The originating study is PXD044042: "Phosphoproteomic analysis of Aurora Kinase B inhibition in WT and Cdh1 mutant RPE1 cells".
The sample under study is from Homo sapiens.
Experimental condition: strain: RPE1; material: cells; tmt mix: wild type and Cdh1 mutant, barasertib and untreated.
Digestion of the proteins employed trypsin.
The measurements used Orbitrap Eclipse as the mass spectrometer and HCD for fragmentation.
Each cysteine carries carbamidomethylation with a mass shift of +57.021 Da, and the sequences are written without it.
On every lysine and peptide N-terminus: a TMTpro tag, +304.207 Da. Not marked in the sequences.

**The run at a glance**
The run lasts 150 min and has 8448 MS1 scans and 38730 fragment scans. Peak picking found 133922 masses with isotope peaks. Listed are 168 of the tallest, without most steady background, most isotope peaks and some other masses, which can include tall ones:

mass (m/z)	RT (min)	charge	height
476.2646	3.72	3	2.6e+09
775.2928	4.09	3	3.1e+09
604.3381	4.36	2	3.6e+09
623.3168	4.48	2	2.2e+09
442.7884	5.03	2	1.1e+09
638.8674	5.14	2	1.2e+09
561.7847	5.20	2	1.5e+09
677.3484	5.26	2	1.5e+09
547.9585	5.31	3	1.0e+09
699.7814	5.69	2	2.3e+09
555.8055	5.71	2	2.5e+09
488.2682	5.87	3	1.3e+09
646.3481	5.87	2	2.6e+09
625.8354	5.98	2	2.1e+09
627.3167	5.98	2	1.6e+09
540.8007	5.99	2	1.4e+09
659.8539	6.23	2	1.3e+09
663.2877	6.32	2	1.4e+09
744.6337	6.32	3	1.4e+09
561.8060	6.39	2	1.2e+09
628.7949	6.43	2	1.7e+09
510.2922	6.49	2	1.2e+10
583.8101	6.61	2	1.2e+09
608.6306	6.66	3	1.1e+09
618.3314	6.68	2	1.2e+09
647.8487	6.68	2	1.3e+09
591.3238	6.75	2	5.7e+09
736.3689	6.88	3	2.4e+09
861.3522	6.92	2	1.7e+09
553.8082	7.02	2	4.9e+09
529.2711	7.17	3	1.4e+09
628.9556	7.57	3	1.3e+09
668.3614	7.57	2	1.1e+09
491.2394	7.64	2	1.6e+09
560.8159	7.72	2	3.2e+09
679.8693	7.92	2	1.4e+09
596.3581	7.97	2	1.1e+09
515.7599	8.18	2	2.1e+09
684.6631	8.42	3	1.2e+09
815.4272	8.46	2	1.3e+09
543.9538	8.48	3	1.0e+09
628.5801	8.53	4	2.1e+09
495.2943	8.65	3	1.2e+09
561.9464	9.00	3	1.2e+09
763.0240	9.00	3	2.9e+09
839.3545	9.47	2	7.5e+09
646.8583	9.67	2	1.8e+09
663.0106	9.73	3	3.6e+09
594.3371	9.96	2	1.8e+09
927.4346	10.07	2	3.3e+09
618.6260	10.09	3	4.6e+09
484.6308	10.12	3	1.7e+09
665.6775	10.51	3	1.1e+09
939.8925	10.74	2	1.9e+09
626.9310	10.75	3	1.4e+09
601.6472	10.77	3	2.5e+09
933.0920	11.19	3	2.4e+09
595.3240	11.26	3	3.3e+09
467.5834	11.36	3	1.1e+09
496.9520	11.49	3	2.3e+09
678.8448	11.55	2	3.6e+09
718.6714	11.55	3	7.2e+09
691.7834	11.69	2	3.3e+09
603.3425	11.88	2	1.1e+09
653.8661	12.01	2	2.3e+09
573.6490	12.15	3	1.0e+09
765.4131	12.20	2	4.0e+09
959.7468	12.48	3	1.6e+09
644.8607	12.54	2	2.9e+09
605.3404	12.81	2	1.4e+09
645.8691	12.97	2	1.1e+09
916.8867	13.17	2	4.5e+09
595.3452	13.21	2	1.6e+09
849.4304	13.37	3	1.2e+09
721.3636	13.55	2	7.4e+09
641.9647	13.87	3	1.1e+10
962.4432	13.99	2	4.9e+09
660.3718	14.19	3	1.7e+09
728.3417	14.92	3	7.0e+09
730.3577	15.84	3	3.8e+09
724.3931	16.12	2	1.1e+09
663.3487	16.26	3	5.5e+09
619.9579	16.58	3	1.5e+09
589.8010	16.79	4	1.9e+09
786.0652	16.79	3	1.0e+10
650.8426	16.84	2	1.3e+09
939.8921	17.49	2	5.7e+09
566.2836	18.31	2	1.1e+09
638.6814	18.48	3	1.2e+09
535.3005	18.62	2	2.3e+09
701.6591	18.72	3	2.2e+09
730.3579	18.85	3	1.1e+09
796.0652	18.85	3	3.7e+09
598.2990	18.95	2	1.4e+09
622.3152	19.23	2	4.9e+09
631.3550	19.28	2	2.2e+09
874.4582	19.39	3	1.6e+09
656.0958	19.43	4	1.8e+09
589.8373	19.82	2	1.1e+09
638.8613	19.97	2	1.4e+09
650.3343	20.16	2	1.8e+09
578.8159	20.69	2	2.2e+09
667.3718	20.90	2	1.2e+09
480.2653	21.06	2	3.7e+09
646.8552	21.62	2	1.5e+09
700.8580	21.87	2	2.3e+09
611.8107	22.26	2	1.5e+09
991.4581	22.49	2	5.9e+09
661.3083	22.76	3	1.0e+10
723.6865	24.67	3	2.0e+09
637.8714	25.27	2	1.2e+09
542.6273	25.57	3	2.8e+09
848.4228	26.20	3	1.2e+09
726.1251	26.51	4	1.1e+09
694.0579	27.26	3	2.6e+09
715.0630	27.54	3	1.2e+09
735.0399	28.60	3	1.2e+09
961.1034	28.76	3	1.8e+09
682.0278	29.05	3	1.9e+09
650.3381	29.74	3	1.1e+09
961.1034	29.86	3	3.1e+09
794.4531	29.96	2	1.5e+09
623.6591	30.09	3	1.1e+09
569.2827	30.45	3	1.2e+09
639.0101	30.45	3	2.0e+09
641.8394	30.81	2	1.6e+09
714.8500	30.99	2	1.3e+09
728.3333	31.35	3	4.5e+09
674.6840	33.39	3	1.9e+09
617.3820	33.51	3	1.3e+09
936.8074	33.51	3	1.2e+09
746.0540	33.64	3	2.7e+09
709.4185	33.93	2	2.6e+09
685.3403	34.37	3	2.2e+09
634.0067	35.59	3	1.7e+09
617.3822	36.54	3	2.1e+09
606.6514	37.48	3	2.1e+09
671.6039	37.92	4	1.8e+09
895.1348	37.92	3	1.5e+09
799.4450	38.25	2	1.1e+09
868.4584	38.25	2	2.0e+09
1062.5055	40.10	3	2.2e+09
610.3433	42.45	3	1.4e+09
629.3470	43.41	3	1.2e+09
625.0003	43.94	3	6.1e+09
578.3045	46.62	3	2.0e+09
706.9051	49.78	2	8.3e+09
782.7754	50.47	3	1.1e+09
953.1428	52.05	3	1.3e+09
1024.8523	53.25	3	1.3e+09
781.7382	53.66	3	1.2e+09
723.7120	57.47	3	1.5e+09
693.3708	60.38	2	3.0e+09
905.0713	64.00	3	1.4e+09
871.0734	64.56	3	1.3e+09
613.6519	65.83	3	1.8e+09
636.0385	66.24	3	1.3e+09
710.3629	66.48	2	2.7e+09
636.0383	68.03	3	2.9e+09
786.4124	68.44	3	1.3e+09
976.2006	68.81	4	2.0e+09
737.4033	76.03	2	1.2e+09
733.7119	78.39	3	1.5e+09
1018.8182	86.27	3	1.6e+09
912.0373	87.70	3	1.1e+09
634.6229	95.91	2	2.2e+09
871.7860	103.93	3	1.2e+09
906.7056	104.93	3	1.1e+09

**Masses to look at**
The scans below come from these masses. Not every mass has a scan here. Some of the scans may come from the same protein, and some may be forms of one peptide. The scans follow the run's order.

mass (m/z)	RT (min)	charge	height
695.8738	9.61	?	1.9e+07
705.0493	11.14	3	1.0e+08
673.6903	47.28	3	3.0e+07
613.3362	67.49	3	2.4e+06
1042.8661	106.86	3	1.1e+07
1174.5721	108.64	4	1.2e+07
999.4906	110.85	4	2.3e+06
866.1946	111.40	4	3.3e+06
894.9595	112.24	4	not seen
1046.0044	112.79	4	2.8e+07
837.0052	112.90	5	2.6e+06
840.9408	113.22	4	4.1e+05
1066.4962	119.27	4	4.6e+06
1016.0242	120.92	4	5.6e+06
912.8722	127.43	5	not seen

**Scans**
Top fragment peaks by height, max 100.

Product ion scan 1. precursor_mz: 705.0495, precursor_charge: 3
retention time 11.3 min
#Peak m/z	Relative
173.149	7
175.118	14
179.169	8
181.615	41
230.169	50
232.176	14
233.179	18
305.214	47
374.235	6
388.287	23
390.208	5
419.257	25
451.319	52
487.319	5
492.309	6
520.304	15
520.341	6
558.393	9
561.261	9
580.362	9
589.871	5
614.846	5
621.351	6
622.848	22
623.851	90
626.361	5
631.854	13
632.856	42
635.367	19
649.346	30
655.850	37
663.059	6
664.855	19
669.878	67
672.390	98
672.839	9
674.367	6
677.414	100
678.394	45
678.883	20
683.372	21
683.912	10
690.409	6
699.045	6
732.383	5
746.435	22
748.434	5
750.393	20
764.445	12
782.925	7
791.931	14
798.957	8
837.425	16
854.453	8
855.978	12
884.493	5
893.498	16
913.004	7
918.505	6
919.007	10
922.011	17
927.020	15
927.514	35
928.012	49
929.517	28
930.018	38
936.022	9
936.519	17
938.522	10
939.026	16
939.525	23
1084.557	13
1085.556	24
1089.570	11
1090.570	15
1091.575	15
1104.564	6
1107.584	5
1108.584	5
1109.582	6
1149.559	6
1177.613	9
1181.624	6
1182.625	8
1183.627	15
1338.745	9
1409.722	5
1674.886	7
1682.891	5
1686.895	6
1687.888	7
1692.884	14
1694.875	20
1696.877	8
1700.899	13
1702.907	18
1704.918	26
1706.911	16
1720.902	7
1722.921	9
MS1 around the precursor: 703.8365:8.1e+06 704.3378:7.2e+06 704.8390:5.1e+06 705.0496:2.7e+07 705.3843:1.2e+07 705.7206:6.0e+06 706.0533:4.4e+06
Annotated peaks: 451.32 y1 +K | 580.36 y2 +E | 677.41 y3 +P | 1694.88 y9 | 419.26 b1 +N | 520.30 b2 +T | 649.35 b3 +E | 750.39 b4 +T | 837.43 b5 +S | 635.37 b6^2 +K | 746.44 y4-H3PO4 | 589.87 y5-H3PO4^2 | 683.91 y7-H3PO4^2 | 748.43 y8-H3PO4^2 | 798.96 y9-H3PO4^2 | 732.38 b4-H2O | 626.36 b6-H2O^2 | 1338.75 b7-H3PO4 | 669.88 b7-H3PO4^2 | 782.93 b9-H3PO4^2 | 492.31 a2 | 621.35 a3 | 672.39 precursor-H3PO4^3 | 699.05 precursor-H2O^3 | 305.21 whole tag
Proposed sequence: NTETSKS[Phospho]PEK (confident, 99%)

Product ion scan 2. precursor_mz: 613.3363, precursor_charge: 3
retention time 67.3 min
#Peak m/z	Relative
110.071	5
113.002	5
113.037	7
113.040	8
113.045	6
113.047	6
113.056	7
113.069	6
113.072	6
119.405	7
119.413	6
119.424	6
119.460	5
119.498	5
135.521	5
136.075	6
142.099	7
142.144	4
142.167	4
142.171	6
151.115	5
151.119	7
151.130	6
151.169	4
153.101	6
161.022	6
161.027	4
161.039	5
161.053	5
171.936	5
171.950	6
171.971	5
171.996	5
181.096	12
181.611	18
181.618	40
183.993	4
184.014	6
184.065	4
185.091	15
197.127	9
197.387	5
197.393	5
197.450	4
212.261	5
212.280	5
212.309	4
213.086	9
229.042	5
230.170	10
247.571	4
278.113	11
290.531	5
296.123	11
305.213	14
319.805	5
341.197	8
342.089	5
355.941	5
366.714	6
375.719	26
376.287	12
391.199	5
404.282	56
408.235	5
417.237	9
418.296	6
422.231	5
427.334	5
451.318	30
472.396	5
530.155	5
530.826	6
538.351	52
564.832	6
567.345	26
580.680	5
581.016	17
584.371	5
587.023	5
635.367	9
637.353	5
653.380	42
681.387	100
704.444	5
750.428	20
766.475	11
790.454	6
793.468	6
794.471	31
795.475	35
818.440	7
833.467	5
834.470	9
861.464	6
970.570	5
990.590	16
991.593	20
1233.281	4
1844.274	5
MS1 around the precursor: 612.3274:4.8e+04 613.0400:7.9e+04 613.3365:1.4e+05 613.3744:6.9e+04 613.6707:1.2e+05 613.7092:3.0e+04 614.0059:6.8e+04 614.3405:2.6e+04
Annotated peaks: 451.32 y1 +K | 538.35 y2 +S | 653.38 y3 +D | 750.43 y4 +P | 375.72 y4^2 | 404.28 b1 +V | 567.35 b2 +Y | 681.39 b3 +N | 794.47 b4 +L | 635.37 y3-H2O | 366.71 y4-H2O^2 | 833.47 y5-H3PO4 | 417.24 y5-H3PO4^2 | 990.59 b6-H3PO4 | 376.29 a1 | 766.48 a4 | 580.68 precursor-H3PO4^3 | 185.09 PD-CO internal | 213.09 PD internal | 278.11 YN internal | 391.20 YNL internal | 136.08 imm Y | 305.21 whole tag | 991.59 b6-H3PO4 M+1
Proposed sequence: VYNLLT[Phospho]PDSK (confident, 99%)

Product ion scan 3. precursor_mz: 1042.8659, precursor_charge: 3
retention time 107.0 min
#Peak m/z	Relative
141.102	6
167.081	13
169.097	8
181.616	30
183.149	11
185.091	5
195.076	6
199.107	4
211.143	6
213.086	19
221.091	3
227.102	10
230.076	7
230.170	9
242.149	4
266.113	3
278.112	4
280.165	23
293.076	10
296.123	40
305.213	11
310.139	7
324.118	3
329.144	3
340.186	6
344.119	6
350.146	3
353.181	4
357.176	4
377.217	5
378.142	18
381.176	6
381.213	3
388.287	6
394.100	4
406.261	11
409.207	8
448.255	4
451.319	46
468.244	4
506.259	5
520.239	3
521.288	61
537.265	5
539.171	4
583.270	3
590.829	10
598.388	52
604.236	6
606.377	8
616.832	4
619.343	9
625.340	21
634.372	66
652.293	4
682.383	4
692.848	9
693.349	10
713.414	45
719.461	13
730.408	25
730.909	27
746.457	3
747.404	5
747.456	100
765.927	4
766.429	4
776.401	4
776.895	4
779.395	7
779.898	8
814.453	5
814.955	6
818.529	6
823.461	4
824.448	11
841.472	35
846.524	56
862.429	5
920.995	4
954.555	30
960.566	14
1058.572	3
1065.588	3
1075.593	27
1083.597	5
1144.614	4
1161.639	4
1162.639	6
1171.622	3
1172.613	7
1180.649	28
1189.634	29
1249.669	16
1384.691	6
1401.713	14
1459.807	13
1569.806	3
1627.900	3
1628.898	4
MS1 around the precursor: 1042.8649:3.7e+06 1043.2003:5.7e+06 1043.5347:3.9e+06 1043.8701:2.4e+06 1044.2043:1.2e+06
Annotated peaks: 451.32 y1 +K | 598.39 y2 +F | 713.41 y3 +D | 841.47 y4 +Q | 954.56 y5 +L | 1083.60 y6 +E | 1180.65 y7 +P | 590.83 y7^2 | 779.40 y10^2 +PLS[Phospho] | 406.26 b1 +T | 521.29 b2 +D | 634.37 b3 +L | 747.46 b4 +L | 846.52 b5 +V | 960.57 b6 +N | 1075.59 b7 +D | 1189.63 b8 +N | 1401.71 b10 +PD | 1569.81 b12 +PA | 823.46 y4-H2O | 824.45 y4-NH3 | 1065.59 y6-H2O | 1162.64 y7-H2O | 1249.67 y8-H3PO4 | 625.34 y8-H3PO4^2 | 1459.81 y10-H3PO4 | 730.41 y10-H3PO4^2 | 765.93 y11-H3PO4^2 | 1627.90 y12-H3PO4 | 814.45 y12-H3PO4^2 | 1058.57 b7-NH3 | 1171.62 b8-H2O | 1172.61 b8-NH3 | 1384.69 b10-NH3 | 606.38 a3 | 719.46 a4 | 818.53 a5 | 1161.64 a8 | 141.10 PA-CO internal | 169.10 PA internal | 183.15 PL-CO internal | 185.09 PD-CO internal | 199.11 PE-CO internal | 211.14 PL internal | 213.09 PD internal | 227.10 PE internal | 230.08 ND internal | 242.15 LQ internal | 310.14 PDP internal | 329.14 VND internal | 340.19 PEL internal | 344.12 NDN internal | 357.18 LQD internal | 378.14 PLS[Phospho] internal | 381.18 PDPA internal | 394.10 S[Phospho]PE internal | 468.24 PELQ internal | 583.27 PELQD internal | 604.24 PLS[Phospho]PE internal | 305.21 whole tag | 730.91 y10-H3PO4^2 M+1 | 766.43 y11-H3PO4^2 M+1 | 779.90 y10^2 M+1 | 814.96 y12-H3PO4^2 M+1 | 1628.90 y12-H3PO4 M+1
Proposed sequence: TDLLVNDNPDPAPLS[Phospho]PELQDFK (confident, 99%)

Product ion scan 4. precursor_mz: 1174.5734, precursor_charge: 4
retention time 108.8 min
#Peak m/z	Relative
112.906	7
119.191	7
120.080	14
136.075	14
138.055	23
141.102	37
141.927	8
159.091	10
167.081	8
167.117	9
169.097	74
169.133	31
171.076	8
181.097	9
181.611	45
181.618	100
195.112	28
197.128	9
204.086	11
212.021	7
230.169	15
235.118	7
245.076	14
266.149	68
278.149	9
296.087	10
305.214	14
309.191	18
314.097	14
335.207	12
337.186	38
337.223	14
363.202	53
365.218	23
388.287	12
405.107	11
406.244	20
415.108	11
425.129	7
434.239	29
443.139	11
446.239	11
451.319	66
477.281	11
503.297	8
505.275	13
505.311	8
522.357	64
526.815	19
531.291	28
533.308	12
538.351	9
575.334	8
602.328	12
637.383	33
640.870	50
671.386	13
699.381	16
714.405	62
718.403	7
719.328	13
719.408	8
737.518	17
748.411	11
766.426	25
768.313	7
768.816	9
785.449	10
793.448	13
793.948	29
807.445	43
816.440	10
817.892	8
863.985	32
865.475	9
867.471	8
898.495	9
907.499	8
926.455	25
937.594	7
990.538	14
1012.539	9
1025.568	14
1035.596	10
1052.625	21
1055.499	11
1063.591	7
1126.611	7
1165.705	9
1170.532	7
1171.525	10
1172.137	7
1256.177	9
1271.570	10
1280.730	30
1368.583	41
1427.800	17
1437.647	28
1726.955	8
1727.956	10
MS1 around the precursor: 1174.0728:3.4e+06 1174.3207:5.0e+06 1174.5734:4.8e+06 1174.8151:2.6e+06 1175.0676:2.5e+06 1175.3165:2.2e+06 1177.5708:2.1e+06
Annotated peaks: 451.32 y1 +K | 522.36 y2 +A | 637.38 y3 +D | 766.43 y4 +E | 926.46 y5 +C | 1055.50 y6 +E | 1170.53 y7 +D | 1271.57 y8 +T | 768.31 y10^2 +PS[Phospho] | 737.52 b1 +K | 937.59 b3 +AE | 1052.63 b4 +D | 526.82 b4^2 | 1165.71 b5 +L | 1280.73 b6 +D | 640.87 b6^2 | 1427.80 b7 +F | 714.41 b7^2 | 807.45 b8^2 +W | 1726.96 b9 +L | 863.99 b9^2 | 907.50 b10^2 +S | 748.41 y4-H2O | 1437.65 y10-H3PO4 | 719.33 y10-H3PO4^2 | 1035.60 b4-NH3 | 898.50 b10-H2O^2 | 266.15 PPA internal | 337.19 PAPA internal | 363.20 PPPA internal | 365.22 PAPV internal | 405.11 DEC internal | 434.24 PPAPA internal | 505.28 PAPAPA internal | 531.29 PPPAPA internal | 533.31 PAPAPV internal | 120.08 imm F | 159.09 imm W | 305.21 whole tag | 768.82 y10^2 M+1 | 1171.53 y7 M+1 | 1727.96 b9 M+1
Proposed sequence: KAEDLDFWLSTT[Phospho]PPPAPAPAPAPVPS[Phospho]TDECEDAK via the M+2 peak (tentative, 60%); or KAEDLDFWLS[Phospho]TTPPPAPAPAPAPVPS[Phospho]TDECEDAK via the M+2 peak (doubtful, 20%); or KAEDLDFWLST[Phospho]TPPPAPAPAPAPVPS[Phospho]TDECEDAK via the M+2 peak (doubtful, 15%)

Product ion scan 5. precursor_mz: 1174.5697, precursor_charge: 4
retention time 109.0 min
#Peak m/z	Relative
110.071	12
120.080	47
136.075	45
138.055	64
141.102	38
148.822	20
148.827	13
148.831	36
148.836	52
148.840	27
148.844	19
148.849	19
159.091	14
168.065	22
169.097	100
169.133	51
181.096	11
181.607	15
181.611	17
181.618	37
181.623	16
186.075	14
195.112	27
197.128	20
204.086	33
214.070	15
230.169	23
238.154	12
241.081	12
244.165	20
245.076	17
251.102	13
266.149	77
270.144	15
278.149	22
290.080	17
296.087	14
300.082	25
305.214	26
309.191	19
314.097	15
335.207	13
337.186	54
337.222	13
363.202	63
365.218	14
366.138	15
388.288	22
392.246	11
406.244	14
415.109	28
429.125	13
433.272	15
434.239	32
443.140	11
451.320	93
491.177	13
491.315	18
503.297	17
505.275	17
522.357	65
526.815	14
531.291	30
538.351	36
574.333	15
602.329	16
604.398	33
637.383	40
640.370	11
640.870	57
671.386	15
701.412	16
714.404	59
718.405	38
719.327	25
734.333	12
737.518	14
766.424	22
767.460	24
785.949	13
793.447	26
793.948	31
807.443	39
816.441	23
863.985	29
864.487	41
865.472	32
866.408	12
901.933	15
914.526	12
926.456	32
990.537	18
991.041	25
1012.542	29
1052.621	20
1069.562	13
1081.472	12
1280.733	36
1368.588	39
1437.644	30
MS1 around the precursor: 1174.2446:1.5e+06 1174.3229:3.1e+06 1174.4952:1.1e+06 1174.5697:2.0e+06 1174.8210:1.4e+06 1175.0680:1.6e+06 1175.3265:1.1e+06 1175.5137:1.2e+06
Annotated peaks: 451.32 y1 +K | 522.36 y2 +A | 637.38 y3 +D | 766.42 y4 +E | 926.46 y5 +C | 737.52 b1 +K | 1052.62 b4 +AED | 526.82 b4^2 | 1280.73 b6 +LD | 640.87 b6^2 | 714.40 b7^2 +F | 807.44 b8^2 +W | 863.99 b9^2 +L | 1437.64 y10-H3PO4 | 719.33 y10-H3PO4^2 | 266.15 PPA internal | 337.19 PAPA internal | 363.20 PPPA internal | 365.22 PAPV internal | 434.24 PPAPA internal | 505.28 PAPAPA internal | 531.29 PPPAPA internal | 120.08 imm F | 159.09 imm W | 305.21 whole tag | 864.49 b9^2 M+1
Proposed sequence: KAEDLDFWLSTT[Phospho]PPPAPAPAPAPVPS[Phospho]TDECEDAK via the M+2 peak (doubtful, 35%); or KAEDLDFWLSTT[Phospho]PPPAPAPAPAPVPST[Phospho]DECEDAK via the M+2 peak (doubtful, 25%); or KAEDLDFWLS[Phospho]TTPPPAPAPAPAPVPS[Phospho]TDECEDAK via the M+2 peak (doubtful, 10%); or KAEDLDFWLST[Phospho]TPPPAPAPAPAPVPS[Phospho]TDECEDAK via the M+2 peak (doubtful, 10%); or something unlisted (doubtful, 20%)

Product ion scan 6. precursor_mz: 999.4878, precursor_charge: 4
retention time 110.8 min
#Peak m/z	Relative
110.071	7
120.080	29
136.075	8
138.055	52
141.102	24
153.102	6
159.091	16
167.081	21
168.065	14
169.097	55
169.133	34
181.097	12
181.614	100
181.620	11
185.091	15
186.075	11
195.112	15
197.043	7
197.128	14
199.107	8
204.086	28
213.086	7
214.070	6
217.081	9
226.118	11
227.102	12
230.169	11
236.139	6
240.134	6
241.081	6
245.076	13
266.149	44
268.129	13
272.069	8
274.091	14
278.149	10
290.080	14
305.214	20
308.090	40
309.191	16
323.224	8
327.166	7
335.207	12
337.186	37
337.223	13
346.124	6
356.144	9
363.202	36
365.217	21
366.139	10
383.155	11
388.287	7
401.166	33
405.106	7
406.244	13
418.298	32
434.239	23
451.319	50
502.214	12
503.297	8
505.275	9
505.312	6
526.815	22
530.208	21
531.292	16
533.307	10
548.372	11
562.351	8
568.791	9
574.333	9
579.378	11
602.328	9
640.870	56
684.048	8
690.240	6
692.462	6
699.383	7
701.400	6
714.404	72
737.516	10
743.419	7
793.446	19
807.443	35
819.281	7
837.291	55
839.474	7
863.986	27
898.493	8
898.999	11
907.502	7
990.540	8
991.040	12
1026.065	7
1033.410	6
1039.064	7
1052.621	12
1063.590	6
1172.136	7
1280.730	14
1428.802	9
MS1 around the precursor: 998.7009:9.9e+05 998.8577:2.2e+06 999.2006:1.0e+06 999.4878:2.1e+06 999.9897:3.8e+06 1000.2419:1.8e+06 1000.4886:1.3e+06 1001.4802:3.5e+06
Annotated peaks: 308.09 y2 +CE | 837.29 y7 | 1033.41 y9 +PV | 737.52 b1 +K | 1052.62 b4 +AED | 526.82 b4^2 | 1280.73 b6 +LD | 640.87 b6^2 | 714.40 b7^2 +F | 807.44 b8^2 +W | 863.99 b9^2 +L | 907.50 b10^2 +S | 290.08 y2-H2O | 819.28 y7-H2O | 898.49 b10-H2O^2 | 240.13 APA internal | 266.15 PPA internal | 337.19 PAPA internal | 346.12 TDE internal | 363.20 PPPA internal | 365.22 PAPV internal | 401.17 PSTD internal | 405.11 DEC internal | 434.24 PPAPA internal | 505.28 PAPAPA internal | 530.21 PSTDE internal | 531.29 PPPAPA internal | 533.31 PAPAPV internal | 690.24 PSTDEC internal | 120.08 imm F | 159.09 imm W | 305.21 whole tag | 899.00 b10-H2O^2 M+1
Proposed sequence: KAEDLDFWLSTT[Phospho]PPPAPAPAPAPVPSTDECE (leaning, 65%); or KAEDLDFWLST[Phospho]TPPPAPAPAPAPVPSTDECE (doubtful, 15%); or KAEDLDFWLS[Phospho]TTPPPAPAPAPAPVPSTDECE (doubtful, 10%)

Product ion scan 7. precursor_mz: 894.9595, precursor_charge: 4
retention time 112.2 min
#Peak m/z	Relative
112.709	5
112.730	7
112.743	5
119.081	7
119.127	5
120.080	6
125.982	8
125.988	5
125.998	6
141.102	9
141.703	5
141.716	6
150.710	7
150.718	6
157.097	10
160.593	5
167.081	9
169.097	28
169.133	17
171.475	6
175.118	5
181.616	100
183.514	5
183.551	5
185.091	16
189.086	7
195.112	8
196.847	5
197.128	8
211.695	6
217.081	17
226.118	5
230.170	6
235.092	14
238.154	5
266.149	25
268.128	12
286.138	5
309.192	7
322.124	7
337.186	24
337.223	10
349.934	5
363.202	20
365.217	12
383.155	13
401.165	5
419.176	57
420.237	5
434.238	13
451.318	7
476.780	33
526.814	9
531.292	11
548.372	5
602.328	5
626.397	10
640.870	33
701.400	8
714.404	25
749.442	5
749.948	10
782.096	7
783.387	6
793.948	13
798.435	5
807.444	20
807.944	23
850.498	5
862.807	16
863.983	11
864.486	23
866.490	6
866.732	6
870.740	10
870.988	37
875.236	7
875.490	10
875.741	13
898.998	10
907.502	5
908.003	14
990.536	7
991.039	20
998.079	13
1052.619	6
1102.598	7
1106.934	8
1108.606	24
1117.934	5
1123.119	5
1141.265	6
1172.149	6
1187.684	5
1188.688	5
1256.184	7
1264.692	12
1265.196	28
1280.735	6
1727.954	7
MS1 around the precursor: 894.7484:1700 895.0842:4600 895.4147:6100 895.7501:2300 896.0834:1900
Annotated peaks: 235.09 y2 +TD | 322.12 y3 +S | 419.18 y4 +P | 783.39 y8 | 1052.62 b4 | 526.81 b4^2 | 1280.74 b6 +LD | 640.87 b6^2 | 714.40 b7^2 +F | 807.44 b8^2 +W | 863.98 b9^2 +L | 907.50 b10^2 +S | 217.08 y2-H2O | 401.17 y4-H2O | 798.44 b8-H2O^2 | 1264.69 b18-H3PO4^2 | 266.15 PPA internal | 268.13 PST-H2O internal | 286.14 PST internal | 337.19 PAPA internal | 363.20 PPPA internal | 365.22 PAPV internal | 434.24 PPAPA internal | 531.29 PPPAPA internal | 120.08 imm F | 807.94 b8^2 M+1 | 1265.20 b18-H3PO4^2 M+1
Proposed sequence: KAEDLDFWLSTT[Phospho]PPPAPAPAPAPVPSTD (leaning, 70%); or KAEDLDFWLST[Phospho]TPPPAPAPAPAPVPSTD (doubtful, 15%); or something unlisted (doubtful, 15%)

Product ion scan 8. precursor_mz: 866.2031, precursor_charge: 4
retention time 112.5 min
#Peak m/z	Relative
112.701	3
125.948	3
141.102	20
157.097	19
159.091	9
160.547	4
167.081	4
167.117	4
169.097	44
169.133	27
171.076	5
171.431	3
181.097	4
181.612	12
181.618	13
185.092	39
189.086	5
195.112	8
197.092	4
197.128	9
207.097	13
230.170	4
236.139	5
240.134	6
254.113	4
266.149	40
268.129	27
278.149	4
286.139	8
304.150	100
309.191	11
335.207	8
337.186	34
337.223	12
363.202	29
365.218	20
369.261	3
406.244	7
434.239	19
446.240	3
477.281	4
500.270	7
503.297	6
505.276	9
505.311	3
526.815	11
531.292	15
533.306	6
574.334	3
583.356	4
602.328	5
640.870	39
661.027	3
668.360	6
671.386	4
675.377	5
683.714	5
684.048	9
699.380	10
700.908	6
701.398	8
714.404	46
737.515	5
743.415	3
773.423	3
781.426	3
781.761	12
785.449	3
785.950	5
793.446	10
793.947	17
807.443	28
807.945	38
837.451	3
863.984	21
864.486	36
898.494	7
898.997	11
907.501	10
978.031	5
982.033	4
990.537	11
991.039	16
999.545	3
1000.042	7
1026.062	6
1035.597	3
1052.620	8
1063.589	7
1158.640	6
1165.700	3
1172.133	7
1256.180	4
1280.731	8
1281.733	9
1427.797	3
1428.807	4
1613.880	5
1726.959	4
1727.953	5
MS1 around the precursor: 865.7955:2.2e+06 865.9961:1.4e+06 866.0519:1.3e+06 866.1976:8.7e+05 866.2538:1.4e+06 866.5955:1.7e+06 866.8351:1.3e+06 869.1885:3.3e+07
Annotated peaks: 207.10 y2 +ST | 304.15 y3 +P | 500.27 y5 +PV | 668.36 y7 +PA | 737.52 b1 +K | 369.26 b1^2 | 1052.62 b4 +AED | 526.82 b4^2 | 1165.70 b5 +L | 583.36 b5^2 | 1280.73 b6 +D | 640.87 b6^2 | 1427.80 b7 +F | 714.40 b7^2 | 1613.88 b8 +W | 807.44 b8^2 | 1726.96 b9 +L | 863.98 b9^2 | 189.09 y2-H2O | 286.14 y3-H2O | 1035.60 b4-NH3 | 898.49 b10-H3PO4^2 | 999.55 b12-H3PO4^2 | 240.13 APA internal | 266.15 PPA internal | 337.19 PAPA internal | 363.20 PPPA internal | 365.22 PAPV internal | 434.24 PPAPA internal | 505.28 PAPAPA internal | 531.29 PPPAPA internal | 533.31 PAPAPV internal | 159.09 imm W | 807.95 b8^2 M+1 | 864.49 b9^2 M+1 | 899.00 b10-H3PO4^2 M+1 | 1000.04 b12-H3PO4^2 M+1 | 1281.73 b6 M+1 | 1428.81 b7 M+1 | 1727.95 b9 M+1
Proposed sequence: KAEDLDFWLS[Phospho]TTPPPAPAPAPAPVPST (leaning, 75%); or KAEDLDFWLSTT[Phospho]PPPAPAPAPAPVPST (doubtful, 20%); or KAEDLDFWLST[Phospho]TPPPAPAPAPAPVPST (doubtful, 5%)

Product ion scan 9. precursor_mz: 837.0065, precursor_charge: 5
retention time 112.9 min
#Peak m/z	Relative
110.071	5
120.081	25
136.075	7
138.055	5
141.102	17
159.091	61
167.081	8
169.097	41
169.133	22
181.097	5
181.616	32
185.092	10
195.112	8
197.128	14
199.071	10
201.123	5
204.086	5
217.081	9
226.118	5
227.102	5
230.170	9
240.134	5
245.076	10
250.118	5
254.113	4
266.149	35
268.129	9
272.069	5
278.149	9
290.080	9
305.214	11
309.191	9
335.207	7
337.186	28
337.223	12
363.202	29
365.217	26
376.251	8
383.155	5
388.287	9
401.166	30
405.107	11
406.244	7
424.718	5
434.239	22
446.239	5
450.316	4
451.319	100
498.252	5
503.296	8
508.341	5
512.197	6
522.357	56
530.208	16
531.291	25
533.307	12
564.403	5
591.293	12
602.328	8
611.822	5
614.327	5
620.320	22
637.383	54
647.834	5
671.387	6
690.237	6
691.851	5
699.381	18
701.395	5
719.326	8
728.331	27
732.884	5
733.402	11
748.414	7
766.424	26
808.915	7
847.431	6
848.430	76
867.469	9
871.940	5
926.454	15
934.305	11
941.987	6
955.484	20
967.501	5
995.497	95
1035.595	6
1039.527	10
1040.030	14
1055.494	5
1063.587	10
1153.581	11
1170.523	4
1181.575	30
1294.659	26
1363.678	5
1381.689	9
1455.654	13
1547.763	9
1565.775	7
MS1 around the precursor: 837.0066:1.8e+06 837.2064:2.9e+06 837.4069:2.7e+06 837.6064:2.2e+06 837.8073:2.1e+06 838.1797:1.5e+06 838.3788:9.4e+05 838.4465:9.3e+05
Annotated peaks: 451.32 y1 +K | 522.36 y2 +A | 637.38 y3 +D | 766.42 y4 +E | 926.45 y5 +C | 1055.49 y6 +E | 1170.52 y7 +D | 1455.65 y10 +PST | 728.33 y10^2 | 376.25 b1 +A | 620.32 b3 +ED | 733.40 b4 +L | 848.43 b5 +D | 995.50 b6 +F | 1181.58 b7 +W | 1294.66 b8 +L | 1381.69 b9 +S | 748.41 y4-H2O | 719.33 y10-H2O^2 | 1363.68 b9-H2O | 1565.78 b11-H3PO4 | 967.50 a6 | 1153.58 a7 | 141.10 PA-CO internal | 167.08 PS-H2O internal | 169.10 PA internal | 169.13 PV-CO internal | 185.09 PS internal | 195.11 PP internal | 197.13 PV internal | 199.07 TD-H2O internal | 201.12 LS internal | 217.08 TD internal | 240.13 APA internal | 245.08 ED internal | 266.15 PPA internal | 272.07 EC-H2O internal | 290.08 EC internal | 337.19 PAPA internal | 363.20 PPPA internal | 365.22 PAPV internal | 401.17 PSTD internal | 405.11 DEC internal | 434.24 PPAPA internal | 530.21 PSTDE internal | 531.29 PPPAPA internal | 533.31 PAPAPV internal | 690.24 PSTDEC internal | 120.08 imm F | 159.09 imm W | 305.21 whole tag
Proposed sequence: AEDLDFWLSTT[Phospho]PPPAPAPAPAPVPSTDECEDAK (leaning, 70%); or AEDLDFWLST[Phospho]TPPPAPAPAPAPVPSTDECEDAK (doubtful, 20%)

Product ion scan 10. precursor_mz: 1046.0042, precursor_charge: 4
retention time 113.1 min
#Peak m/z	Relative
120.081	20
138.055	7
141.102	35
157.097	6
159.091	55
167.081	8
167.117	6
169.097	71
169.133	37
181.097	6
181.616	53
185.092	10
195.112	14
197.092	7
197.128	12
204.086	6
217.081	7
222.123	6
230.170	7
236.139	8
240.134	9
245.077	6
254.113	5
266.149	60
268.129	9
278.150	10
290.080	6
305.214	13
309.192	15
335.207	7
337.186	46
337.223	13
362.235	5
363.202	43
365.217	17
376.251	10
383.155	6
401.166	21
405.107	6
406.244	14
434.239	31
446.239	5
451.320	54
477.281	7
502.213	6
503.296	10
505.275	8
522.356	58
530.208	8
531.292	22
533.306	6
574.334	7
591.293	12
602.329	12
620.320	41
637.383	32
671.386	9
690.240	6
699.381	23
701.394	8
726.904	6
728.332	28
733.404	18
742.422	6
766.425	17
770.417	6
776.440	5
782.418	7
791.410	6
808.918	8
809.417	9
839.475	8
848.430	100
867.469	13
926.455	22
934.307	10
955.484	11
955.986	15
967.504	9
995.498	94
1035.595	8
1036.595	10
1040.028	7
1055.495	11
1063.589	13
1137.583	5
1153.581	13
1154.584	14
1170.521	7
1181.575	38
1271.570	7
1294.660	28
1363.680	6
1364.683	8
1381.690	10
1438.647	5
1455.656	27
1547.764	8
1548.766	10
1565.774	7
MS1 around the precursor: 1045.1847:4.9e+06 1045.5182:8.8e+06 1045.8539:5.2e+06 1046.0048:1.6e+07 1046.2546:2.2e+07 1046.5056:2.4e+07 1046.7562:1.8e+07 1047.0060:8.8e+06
Annotated peaks: 451.32 y1 +K | 522.36 y2 +A | 637.38 y3 +D | 766.43 y4 +E | 926.46 y5 +C | 1055.50 y6 +E | 1170.52 y7 +D | 1271.57 y8 +T | 1455.66 y10 +PS | 728.33 y10^2 | 376.25 b1 +A | 620.32 b3 +ED | 733.40 b4 +L | 848.43 b5 +D | 995.50 b6 +F | 1181.58 b7 +W | 1294.66 b8 +L | 1381.69 b9 +S | 1363.68 b9-H2O | 1565.77 b11-H3PO4 | 967.50 a6 | 1153.58 a7 | 141.10 PA-CO internal | 157.10 PS-CO internal | 167.08 PS-H2O internal | 167.12 PP-CO internal | 169.10 PA internal | 169.13 PV-CO internal | 185.09 PS internal | 195.11 PP internal | 197.13 PV internal | 217.08 TD internal | 240.13 APA internal | 245.08 ED internal | 266.15 PPA internal | 290.08 EC internal | 337.19 PAPA internal | 363.20 PPPA internal | 365.22 PAPV internal | 401.17 PSTD internal | 405.11 DEC internal | 434.24 PPAPA internal | 505.28 PAPAPA internal | 530.21 PSTDE internal | 531.29 PPPAPA internal | 533.31 PAPAPV internal | 690.24 PSTDEC internal | 120.08 imm F | 159.09 imm W | 305.21 whole tag | 1154.58 a7 M+1 | 1364.68 b9-H2O M+1
Proposed sequence: AEDLDFWLSTT[Phospho]PPPAPAPAPAPVPSTDECEDAK (leaning, 75%); or AEDLDFWLST[Phospho]TPPPAPAPAPAPVPSTDECEDAK (doubtful, 20%)

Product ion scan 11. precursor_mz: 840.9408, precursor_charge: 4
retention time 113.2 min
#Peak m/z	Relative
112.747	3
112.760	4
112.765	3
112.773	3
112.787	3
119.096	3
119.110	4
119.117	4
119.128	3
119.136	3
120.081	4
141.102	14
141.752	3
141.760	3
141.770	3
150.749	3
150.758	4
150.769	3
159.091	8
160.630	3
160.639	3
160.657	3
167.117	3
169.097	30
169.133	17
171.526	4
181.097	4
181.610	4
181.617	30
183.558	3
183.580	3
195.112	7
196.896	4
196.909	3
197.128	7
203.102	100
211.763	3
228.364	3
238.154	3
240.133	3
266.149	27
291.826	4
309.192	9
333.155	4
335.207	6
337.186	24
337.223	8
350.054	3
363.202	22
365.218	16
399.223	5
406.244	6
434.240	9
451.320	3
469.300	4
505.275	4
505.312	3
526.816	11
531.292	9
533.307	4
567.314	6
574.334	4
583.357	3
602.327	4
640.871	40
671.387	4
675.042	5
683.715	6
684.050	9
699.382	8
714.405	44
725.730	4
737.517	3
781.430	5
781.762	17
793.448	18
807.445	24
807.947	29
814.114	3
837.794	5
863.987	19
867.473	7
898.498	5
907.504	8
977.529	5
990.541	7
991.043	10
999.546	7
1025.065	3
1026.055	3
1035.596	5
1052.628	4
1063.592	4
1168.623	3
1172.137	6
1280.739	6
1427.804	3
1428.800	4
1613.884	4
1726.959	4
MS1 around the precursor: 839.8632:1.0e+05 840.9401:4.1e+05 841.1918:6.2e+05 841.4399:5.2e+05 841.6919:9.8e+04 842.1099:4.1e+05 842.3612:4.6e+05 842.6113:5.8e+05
Annotated peaks: 203.10 y2 +PS | 399.22 y4 +PV | 567.31 y6 +PA | 737.52 b1 +K | 469.30 b3^2 +AE | 1052.63 b4 +D | 526.82 b4^2 | 583.36 b5^2 +L | 1280.74 b6 +D | 640.87 b6^2 | 1427.80 b7 +F | 714.41 b7^2 | 1613.88 b8 +W | 807.45 b8^2 | 1726.96 b9 +L | 863.99 b9^2 | 907.50 b10^2 +S | 1035.60 b4-NH3 | 898.50 b10-H2O^2 | 999.55 b12-H3PO4^2 | 240.13 APA internal | 266.15 PPA internal | 337.19 PAPA internal | 363.20 PPPA internal | 365.22 PAPV internal | 434.24 PPAPA internal | 505.28 PAPAPA internal | 531.29 PPPAPA internal | 533.31 PAPAPV internal | 120.08 imm F | 159.09 imm W | 807.95 b8^2 M+1 | 1428.80 b7 M+1
Proposed sequence: KAEDLDFWLSTT[Phospho]PPPAPAPAPAPVPS (tentative, 55%); or KAEDLDFWLS[Phospho]TTPPPAPAPAPAPVPS (doubtful, 25%); or KAEDLDFWLST[Phospho]TPPPAPAPAPAPVPS (doubtful, 20%)

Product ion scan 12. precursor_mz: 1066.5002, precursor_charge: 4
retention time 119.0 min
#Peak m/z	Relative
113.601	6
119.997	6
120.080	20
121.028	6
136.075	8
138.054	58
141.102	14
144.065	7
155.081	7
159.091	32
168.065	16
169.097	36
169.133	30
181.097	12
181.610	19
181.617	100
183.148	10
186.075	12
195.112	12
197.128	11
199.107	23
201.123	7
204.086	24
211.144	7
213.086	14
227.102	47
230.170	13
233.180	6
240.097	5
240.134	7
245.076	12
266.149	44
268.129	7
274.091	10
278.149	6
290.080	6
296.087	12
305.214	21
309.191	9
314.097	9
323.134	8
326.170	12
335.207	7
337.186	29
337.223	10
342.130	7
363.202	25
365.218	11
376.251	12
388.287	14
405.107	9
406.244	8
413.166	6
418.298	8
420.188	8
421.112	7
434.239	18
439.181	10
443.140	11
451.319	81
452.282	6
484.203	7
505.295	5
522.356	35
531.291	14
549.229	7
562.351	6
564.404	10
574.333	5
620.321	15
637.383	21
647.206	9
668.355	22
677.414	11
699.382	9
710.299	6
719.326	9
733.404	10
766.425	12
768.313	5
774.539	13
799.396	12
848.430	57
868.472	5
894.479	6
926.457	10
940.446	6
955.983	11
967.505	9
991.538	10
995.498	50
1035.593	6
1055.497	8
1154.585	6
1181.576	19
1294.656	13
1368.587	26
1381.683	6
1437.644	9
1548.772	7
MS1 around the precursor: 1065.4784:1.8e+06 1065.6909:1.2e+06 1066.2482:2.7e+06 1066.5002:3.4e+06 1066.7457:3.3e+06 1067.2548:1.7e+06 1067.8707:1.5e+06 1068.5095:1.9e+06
Annotated peaks: 451.32 y1 +K | 522.36 y2 +A | 637.38 y3 +D | 766.43 y4 +E | 926.46 y5 +C | 1055.50 y6 +E | 768.31 y10^2 | 376.25 b1 +A | 505.30 b2 +E | 620.32 b3 +D | 733.40 b4 +L | 848.43 b5 +D | 995.50 b6 +F | 1181.58 b7 +W | 1294.66 b8 +L | 1381.68 b9 +S | 1437.64 y10-H3PO4 | 719.33 y10-H3PO4^2 | 967.51 a6 | 240.13 APA internal | 266.15 PPA internal | 337.19 PAPA internal | 363.20 PPPA internal | 365.22 PAPV internal | 405.11 DEC internal | 434.24 PPAPA internal | 531.29 PPPAPA internal | 120.08 imm F | 159.09 imm W | 305.21 whole tag
Proposed sequence: AEDLDFWLSTT[Phospho]PPPAPAPAPAPVPS[Phospho]TDECEDAK via the M+2 peak (tentative, 50%); or AEDLDFWLSTT[Phospho]PPPAPAPAPAPVPST[Phospho]DECEDAK via the M+2 peak (doubtful, 30%); or AEDLDFWLST[Phospho]TPPPAPAPAPAPVPS[Phospho]TDECEDAK via the M+2 peak (doubtful, 10%); or AEDLDFWLST[Phospho]TPPPAPAPAPAPVPST[Phospho]DECEDAK via the M+2 peak (doubtful, 5%)

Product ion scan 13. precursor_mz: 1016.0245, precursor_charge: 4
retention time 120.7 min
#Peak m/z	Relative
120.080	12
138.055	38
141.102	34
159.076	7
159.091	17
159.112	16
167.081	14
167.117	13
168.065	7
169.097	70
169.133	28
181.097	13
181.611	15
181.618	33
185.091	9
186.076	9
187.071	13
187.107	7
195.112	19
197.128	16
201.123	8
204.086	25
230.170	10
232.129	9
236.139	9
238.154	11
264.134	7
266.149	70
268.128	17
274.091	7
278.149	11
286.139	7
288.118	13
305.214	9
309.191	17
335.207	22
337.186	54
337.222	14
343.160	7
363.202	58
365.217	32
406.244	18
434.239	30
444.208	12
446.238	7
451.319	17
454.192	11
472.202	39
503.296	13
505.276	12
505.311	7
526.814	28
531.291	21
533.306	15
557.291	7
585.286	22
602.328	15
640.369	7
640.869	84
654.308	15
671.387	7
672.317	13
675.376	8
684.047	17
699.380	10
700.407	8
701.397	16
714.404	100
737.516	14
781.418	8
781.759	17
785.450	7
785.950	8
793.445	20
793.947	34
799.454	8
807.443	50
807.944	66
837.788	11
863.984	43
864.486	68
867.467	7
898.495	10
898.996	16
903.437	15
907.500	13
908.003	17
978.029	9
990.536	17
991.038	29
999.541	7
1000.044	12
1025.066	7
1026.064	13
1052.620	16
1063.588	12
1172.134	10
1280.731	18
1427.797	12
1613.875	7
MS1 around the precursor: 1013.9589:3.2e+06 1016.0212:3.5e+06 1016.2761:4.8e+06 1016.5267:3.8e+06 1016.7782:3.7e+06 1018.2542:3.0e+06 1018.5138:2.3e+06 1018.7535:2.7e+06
Annotated peaks: 232.13 y2 +VN | 903.44 y9 | 737.52 b1 +K | 1052.62 b4 +AED | 526.81 b4^2 | 1280.73 b6 +LD | 640.87 b6^2 | 1427.80 b7 +F | 714.40 b7^2 | 1613.88 b8 +W | 807.44 b8^2 | 863.98 b9^2 +L | 907.50 b10^2 +S | 898.50 b10-H2O^2 | 999.54 b12-H3PO4^2 | 266.15 PPA internal | 268.13 PST-H2O internal | 286.14 PST internal | 288.12 TGE internal | 337.19 PAPA internal | 343.16 PSTG internal | 363.20 PPPA internal | 365.22 PAPV internal | 434.24 PPAPA internal | 472.20 PSTGE internal | 505.28 PAPAPA internal | 531.29 PPPAPA internal | 533.31 PAPAPV internal | 585.29 PSTGEL internal | 120.08 imm F | 159.09 imm W | 305.21 whole tag | 807.94 b8^2 M+1 | 864.49 b9^2 M+1 | 899.00 b10-H2O^2 M+1 | 908.00 b10^2 M+1 | 1000.04 b12-H3PO4^2 M+1
Proposed sequence: KAEDLDFWLSTT[Phospho]PPPAPAPAPAPVPSTGELSVN (tentative, 55%); or KAEDLDFWLS[Phospho]TTPPPAPAPAPAPVPSTGELSVN (doubtful, 15%); or KAEDLDFWLST[Phospho]TPPPAPAPAPAPVPSTGELSVN (doubtful, 15%); or something unlisted (doubtful, 15%)

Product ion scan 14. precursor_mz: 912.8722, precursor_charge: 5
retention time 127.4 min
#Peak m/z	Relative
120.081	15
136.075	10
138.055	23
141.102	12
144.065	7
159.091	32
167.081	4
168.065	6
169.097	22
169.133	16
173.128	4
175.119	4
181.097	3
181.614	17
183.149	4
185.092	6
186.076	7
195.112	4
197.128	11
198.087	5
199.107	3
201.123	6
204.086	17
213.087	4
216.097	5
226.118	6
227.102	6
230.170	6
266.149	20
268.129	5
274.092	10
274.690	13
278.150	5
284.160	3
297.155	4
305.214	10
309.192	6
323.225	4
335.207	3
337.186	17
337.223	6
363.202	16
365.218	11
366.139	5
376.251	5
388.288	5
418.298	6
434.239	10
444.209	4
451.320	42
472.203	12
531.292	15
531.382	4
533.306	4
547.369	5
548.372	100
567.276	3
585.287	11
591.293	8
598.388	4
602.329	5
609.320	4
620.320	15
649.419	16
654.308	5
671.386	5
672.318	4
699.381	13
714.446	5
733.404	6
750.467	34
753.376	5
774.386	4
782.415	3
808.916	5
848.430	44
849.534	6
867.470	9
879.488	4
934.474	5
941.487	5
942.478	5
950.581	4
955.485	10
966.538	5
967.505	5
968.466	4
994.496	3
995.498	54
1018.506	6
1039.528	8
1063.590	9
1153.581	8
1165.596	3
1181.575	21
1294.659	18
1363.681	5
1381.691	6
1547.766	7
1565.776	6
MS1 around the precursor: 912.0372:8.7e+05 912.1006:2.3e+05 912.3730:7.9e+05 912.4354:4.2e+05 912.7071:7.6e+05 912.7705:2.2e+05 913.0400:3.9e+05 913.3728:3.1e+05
Annotated peaks: 451.32 y1 +K | 548.37 y2 +P | 274.69 y2^2 | 649.42 y3 +T | 750.47 y4 +T | 849.53 y5 +V | 950.58 y6 +T | 376.25 b1 +A | 620.32 b3 +ED | 733.40 b4 +L | 848.43 b5 +D | 995.50 b6 +F | 1181.58 b7 +W | 1294.66 b8 +L | 1381.69 b9 +S | 1363.68 b9-H2O | 1565.78 b11-H2O | 967.51 a6 | 1153.58 a7 | 141.10 PA-CO internal | 167.08 PS-H2O internal | 169.10 PA internal | 169.13 PV-CO internal | 173.13 LS-CO internal | 181.10 TP-H2O internal | 185.09 PS internal | 195.11 PP internal | 197.13 PV internal | 198.09 NT-H2O internal | 199.11 TP internal | 201.12 LS internal | 216.10 NT internal | 266.15 PPA internal | 284.16 VPS internal | 337.19 PAPA internal | 363.20 PPPA internal | 365.22 PAPV internal | 434.24 PPAPA internal | 472.20 PSTGE internal | 531.29 PPPAPA internal | 533.31 PAPAPV internal | 585.29 PSTGEL internal | 120.08 imm F | 159.09 imm W | 305.21 whole tag
Proposed sequence: AEDLDFWLSTTPPPAPAPAPAPVPSTGELS[Phospho]VNTVTTPK (tentative, 40%); or AEDLDFWLSTTPPPAPAPAPAPVPS[Phospho]TGELSVNTVTTPK (doubtful, 15%); or AEDLDFWLSTT[Phospho]PPPAPAPAPAPVPSTGELSVNTVTTPK (doubtful, 15%); or AEDLDFWLSTTPPPAPAPAPAPVPST[Phospho]GELSVNTVTTPK (doubtful, 10%); or something unlisted (doubtful, 20%)

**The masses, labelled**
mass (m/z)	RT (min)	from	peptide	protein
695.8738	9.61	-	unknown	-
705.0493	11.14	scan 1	NTETSKS[Phospho]PEK	AP3D1 (or a close relative)
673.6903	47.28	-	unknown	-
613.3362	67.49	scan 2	VYNLLT[Phospho]PDSK	TRPS1
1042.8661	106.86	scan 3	TDLLVNDNPDPAPLS[Phospho]PELQDFK	TRPS1
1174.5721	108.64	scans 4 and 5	KAEDLDFWLSTT[Phospho]PPPAPAPAPAPVPS[Phospho]TDECEDAK via the M+2 peak (site uncertain)	AP3D1
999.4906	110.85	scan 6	KAEDLDFWLSTT[Phospho]PPPAPAPAPAPVPSTDECE (site uncertain)	AP3D1
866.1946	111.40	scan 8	KAEDLDFWLS[Phospho]TTPPPAPAPAPAPVPST (site uncertain)	AP3D1 (or a close relative)
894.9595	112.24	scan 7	KAEDLDFWLSTT[Phospho]PPPAPAPAPAPVPSTD (site uncertain)	AP3D1
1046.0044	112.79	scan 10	AEDLDFWLSTT[Phospho]PPPAPAPAPAPVPSTDECEDAK (site uncertain)	AP3D1
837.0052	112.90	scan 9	AEDLDFWLSTT[Phospho]PPPAPAPAPAPVPSTDECEDAK (site uncertain)	AP3D1
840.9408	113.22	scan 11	KAEDLDFWLSTT[Phospho]PPPAPAPAPAPVPS (site uncertain)	AP3D1 (or a close relative)
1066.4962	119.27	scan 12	AEDLDFWLSTT[Phospho]PPPAPAPAPAPVPS[Phospho]TDECEDAK via the M+2 peak (site uncertain)	AP3D1
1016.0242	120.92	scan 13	KAEDLDFWLSTT[Phospho]PPPAPAPAPAPVPSTGELSVN (site uncertain)	a variant or close relative of AP3D1
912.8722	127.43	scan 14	AEDLDFWLSTTPPPAPAPAPAPVPSTGELS[Phospho]VNTVTTPK (only a guess)	a variant or close relative of AP3D1, if the peptide is right

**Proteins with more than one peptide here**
- Scans 1, 4, 6, 7, 8, 9, 10, 11, 12 and 13: 8 peptides of Isoform 2 of AP-3 complex subunit delta-1 (AP3D1, O14617-2) or of its close relatives. Scans 5 and 14 may belong here too.
- Scans 2 and 3: 2 peptides of Zinc finger transcription factor Trps1 (TRPS1, Q9UHF7). These scans cover residues 202-223 and 746-755 of its 1281 residues.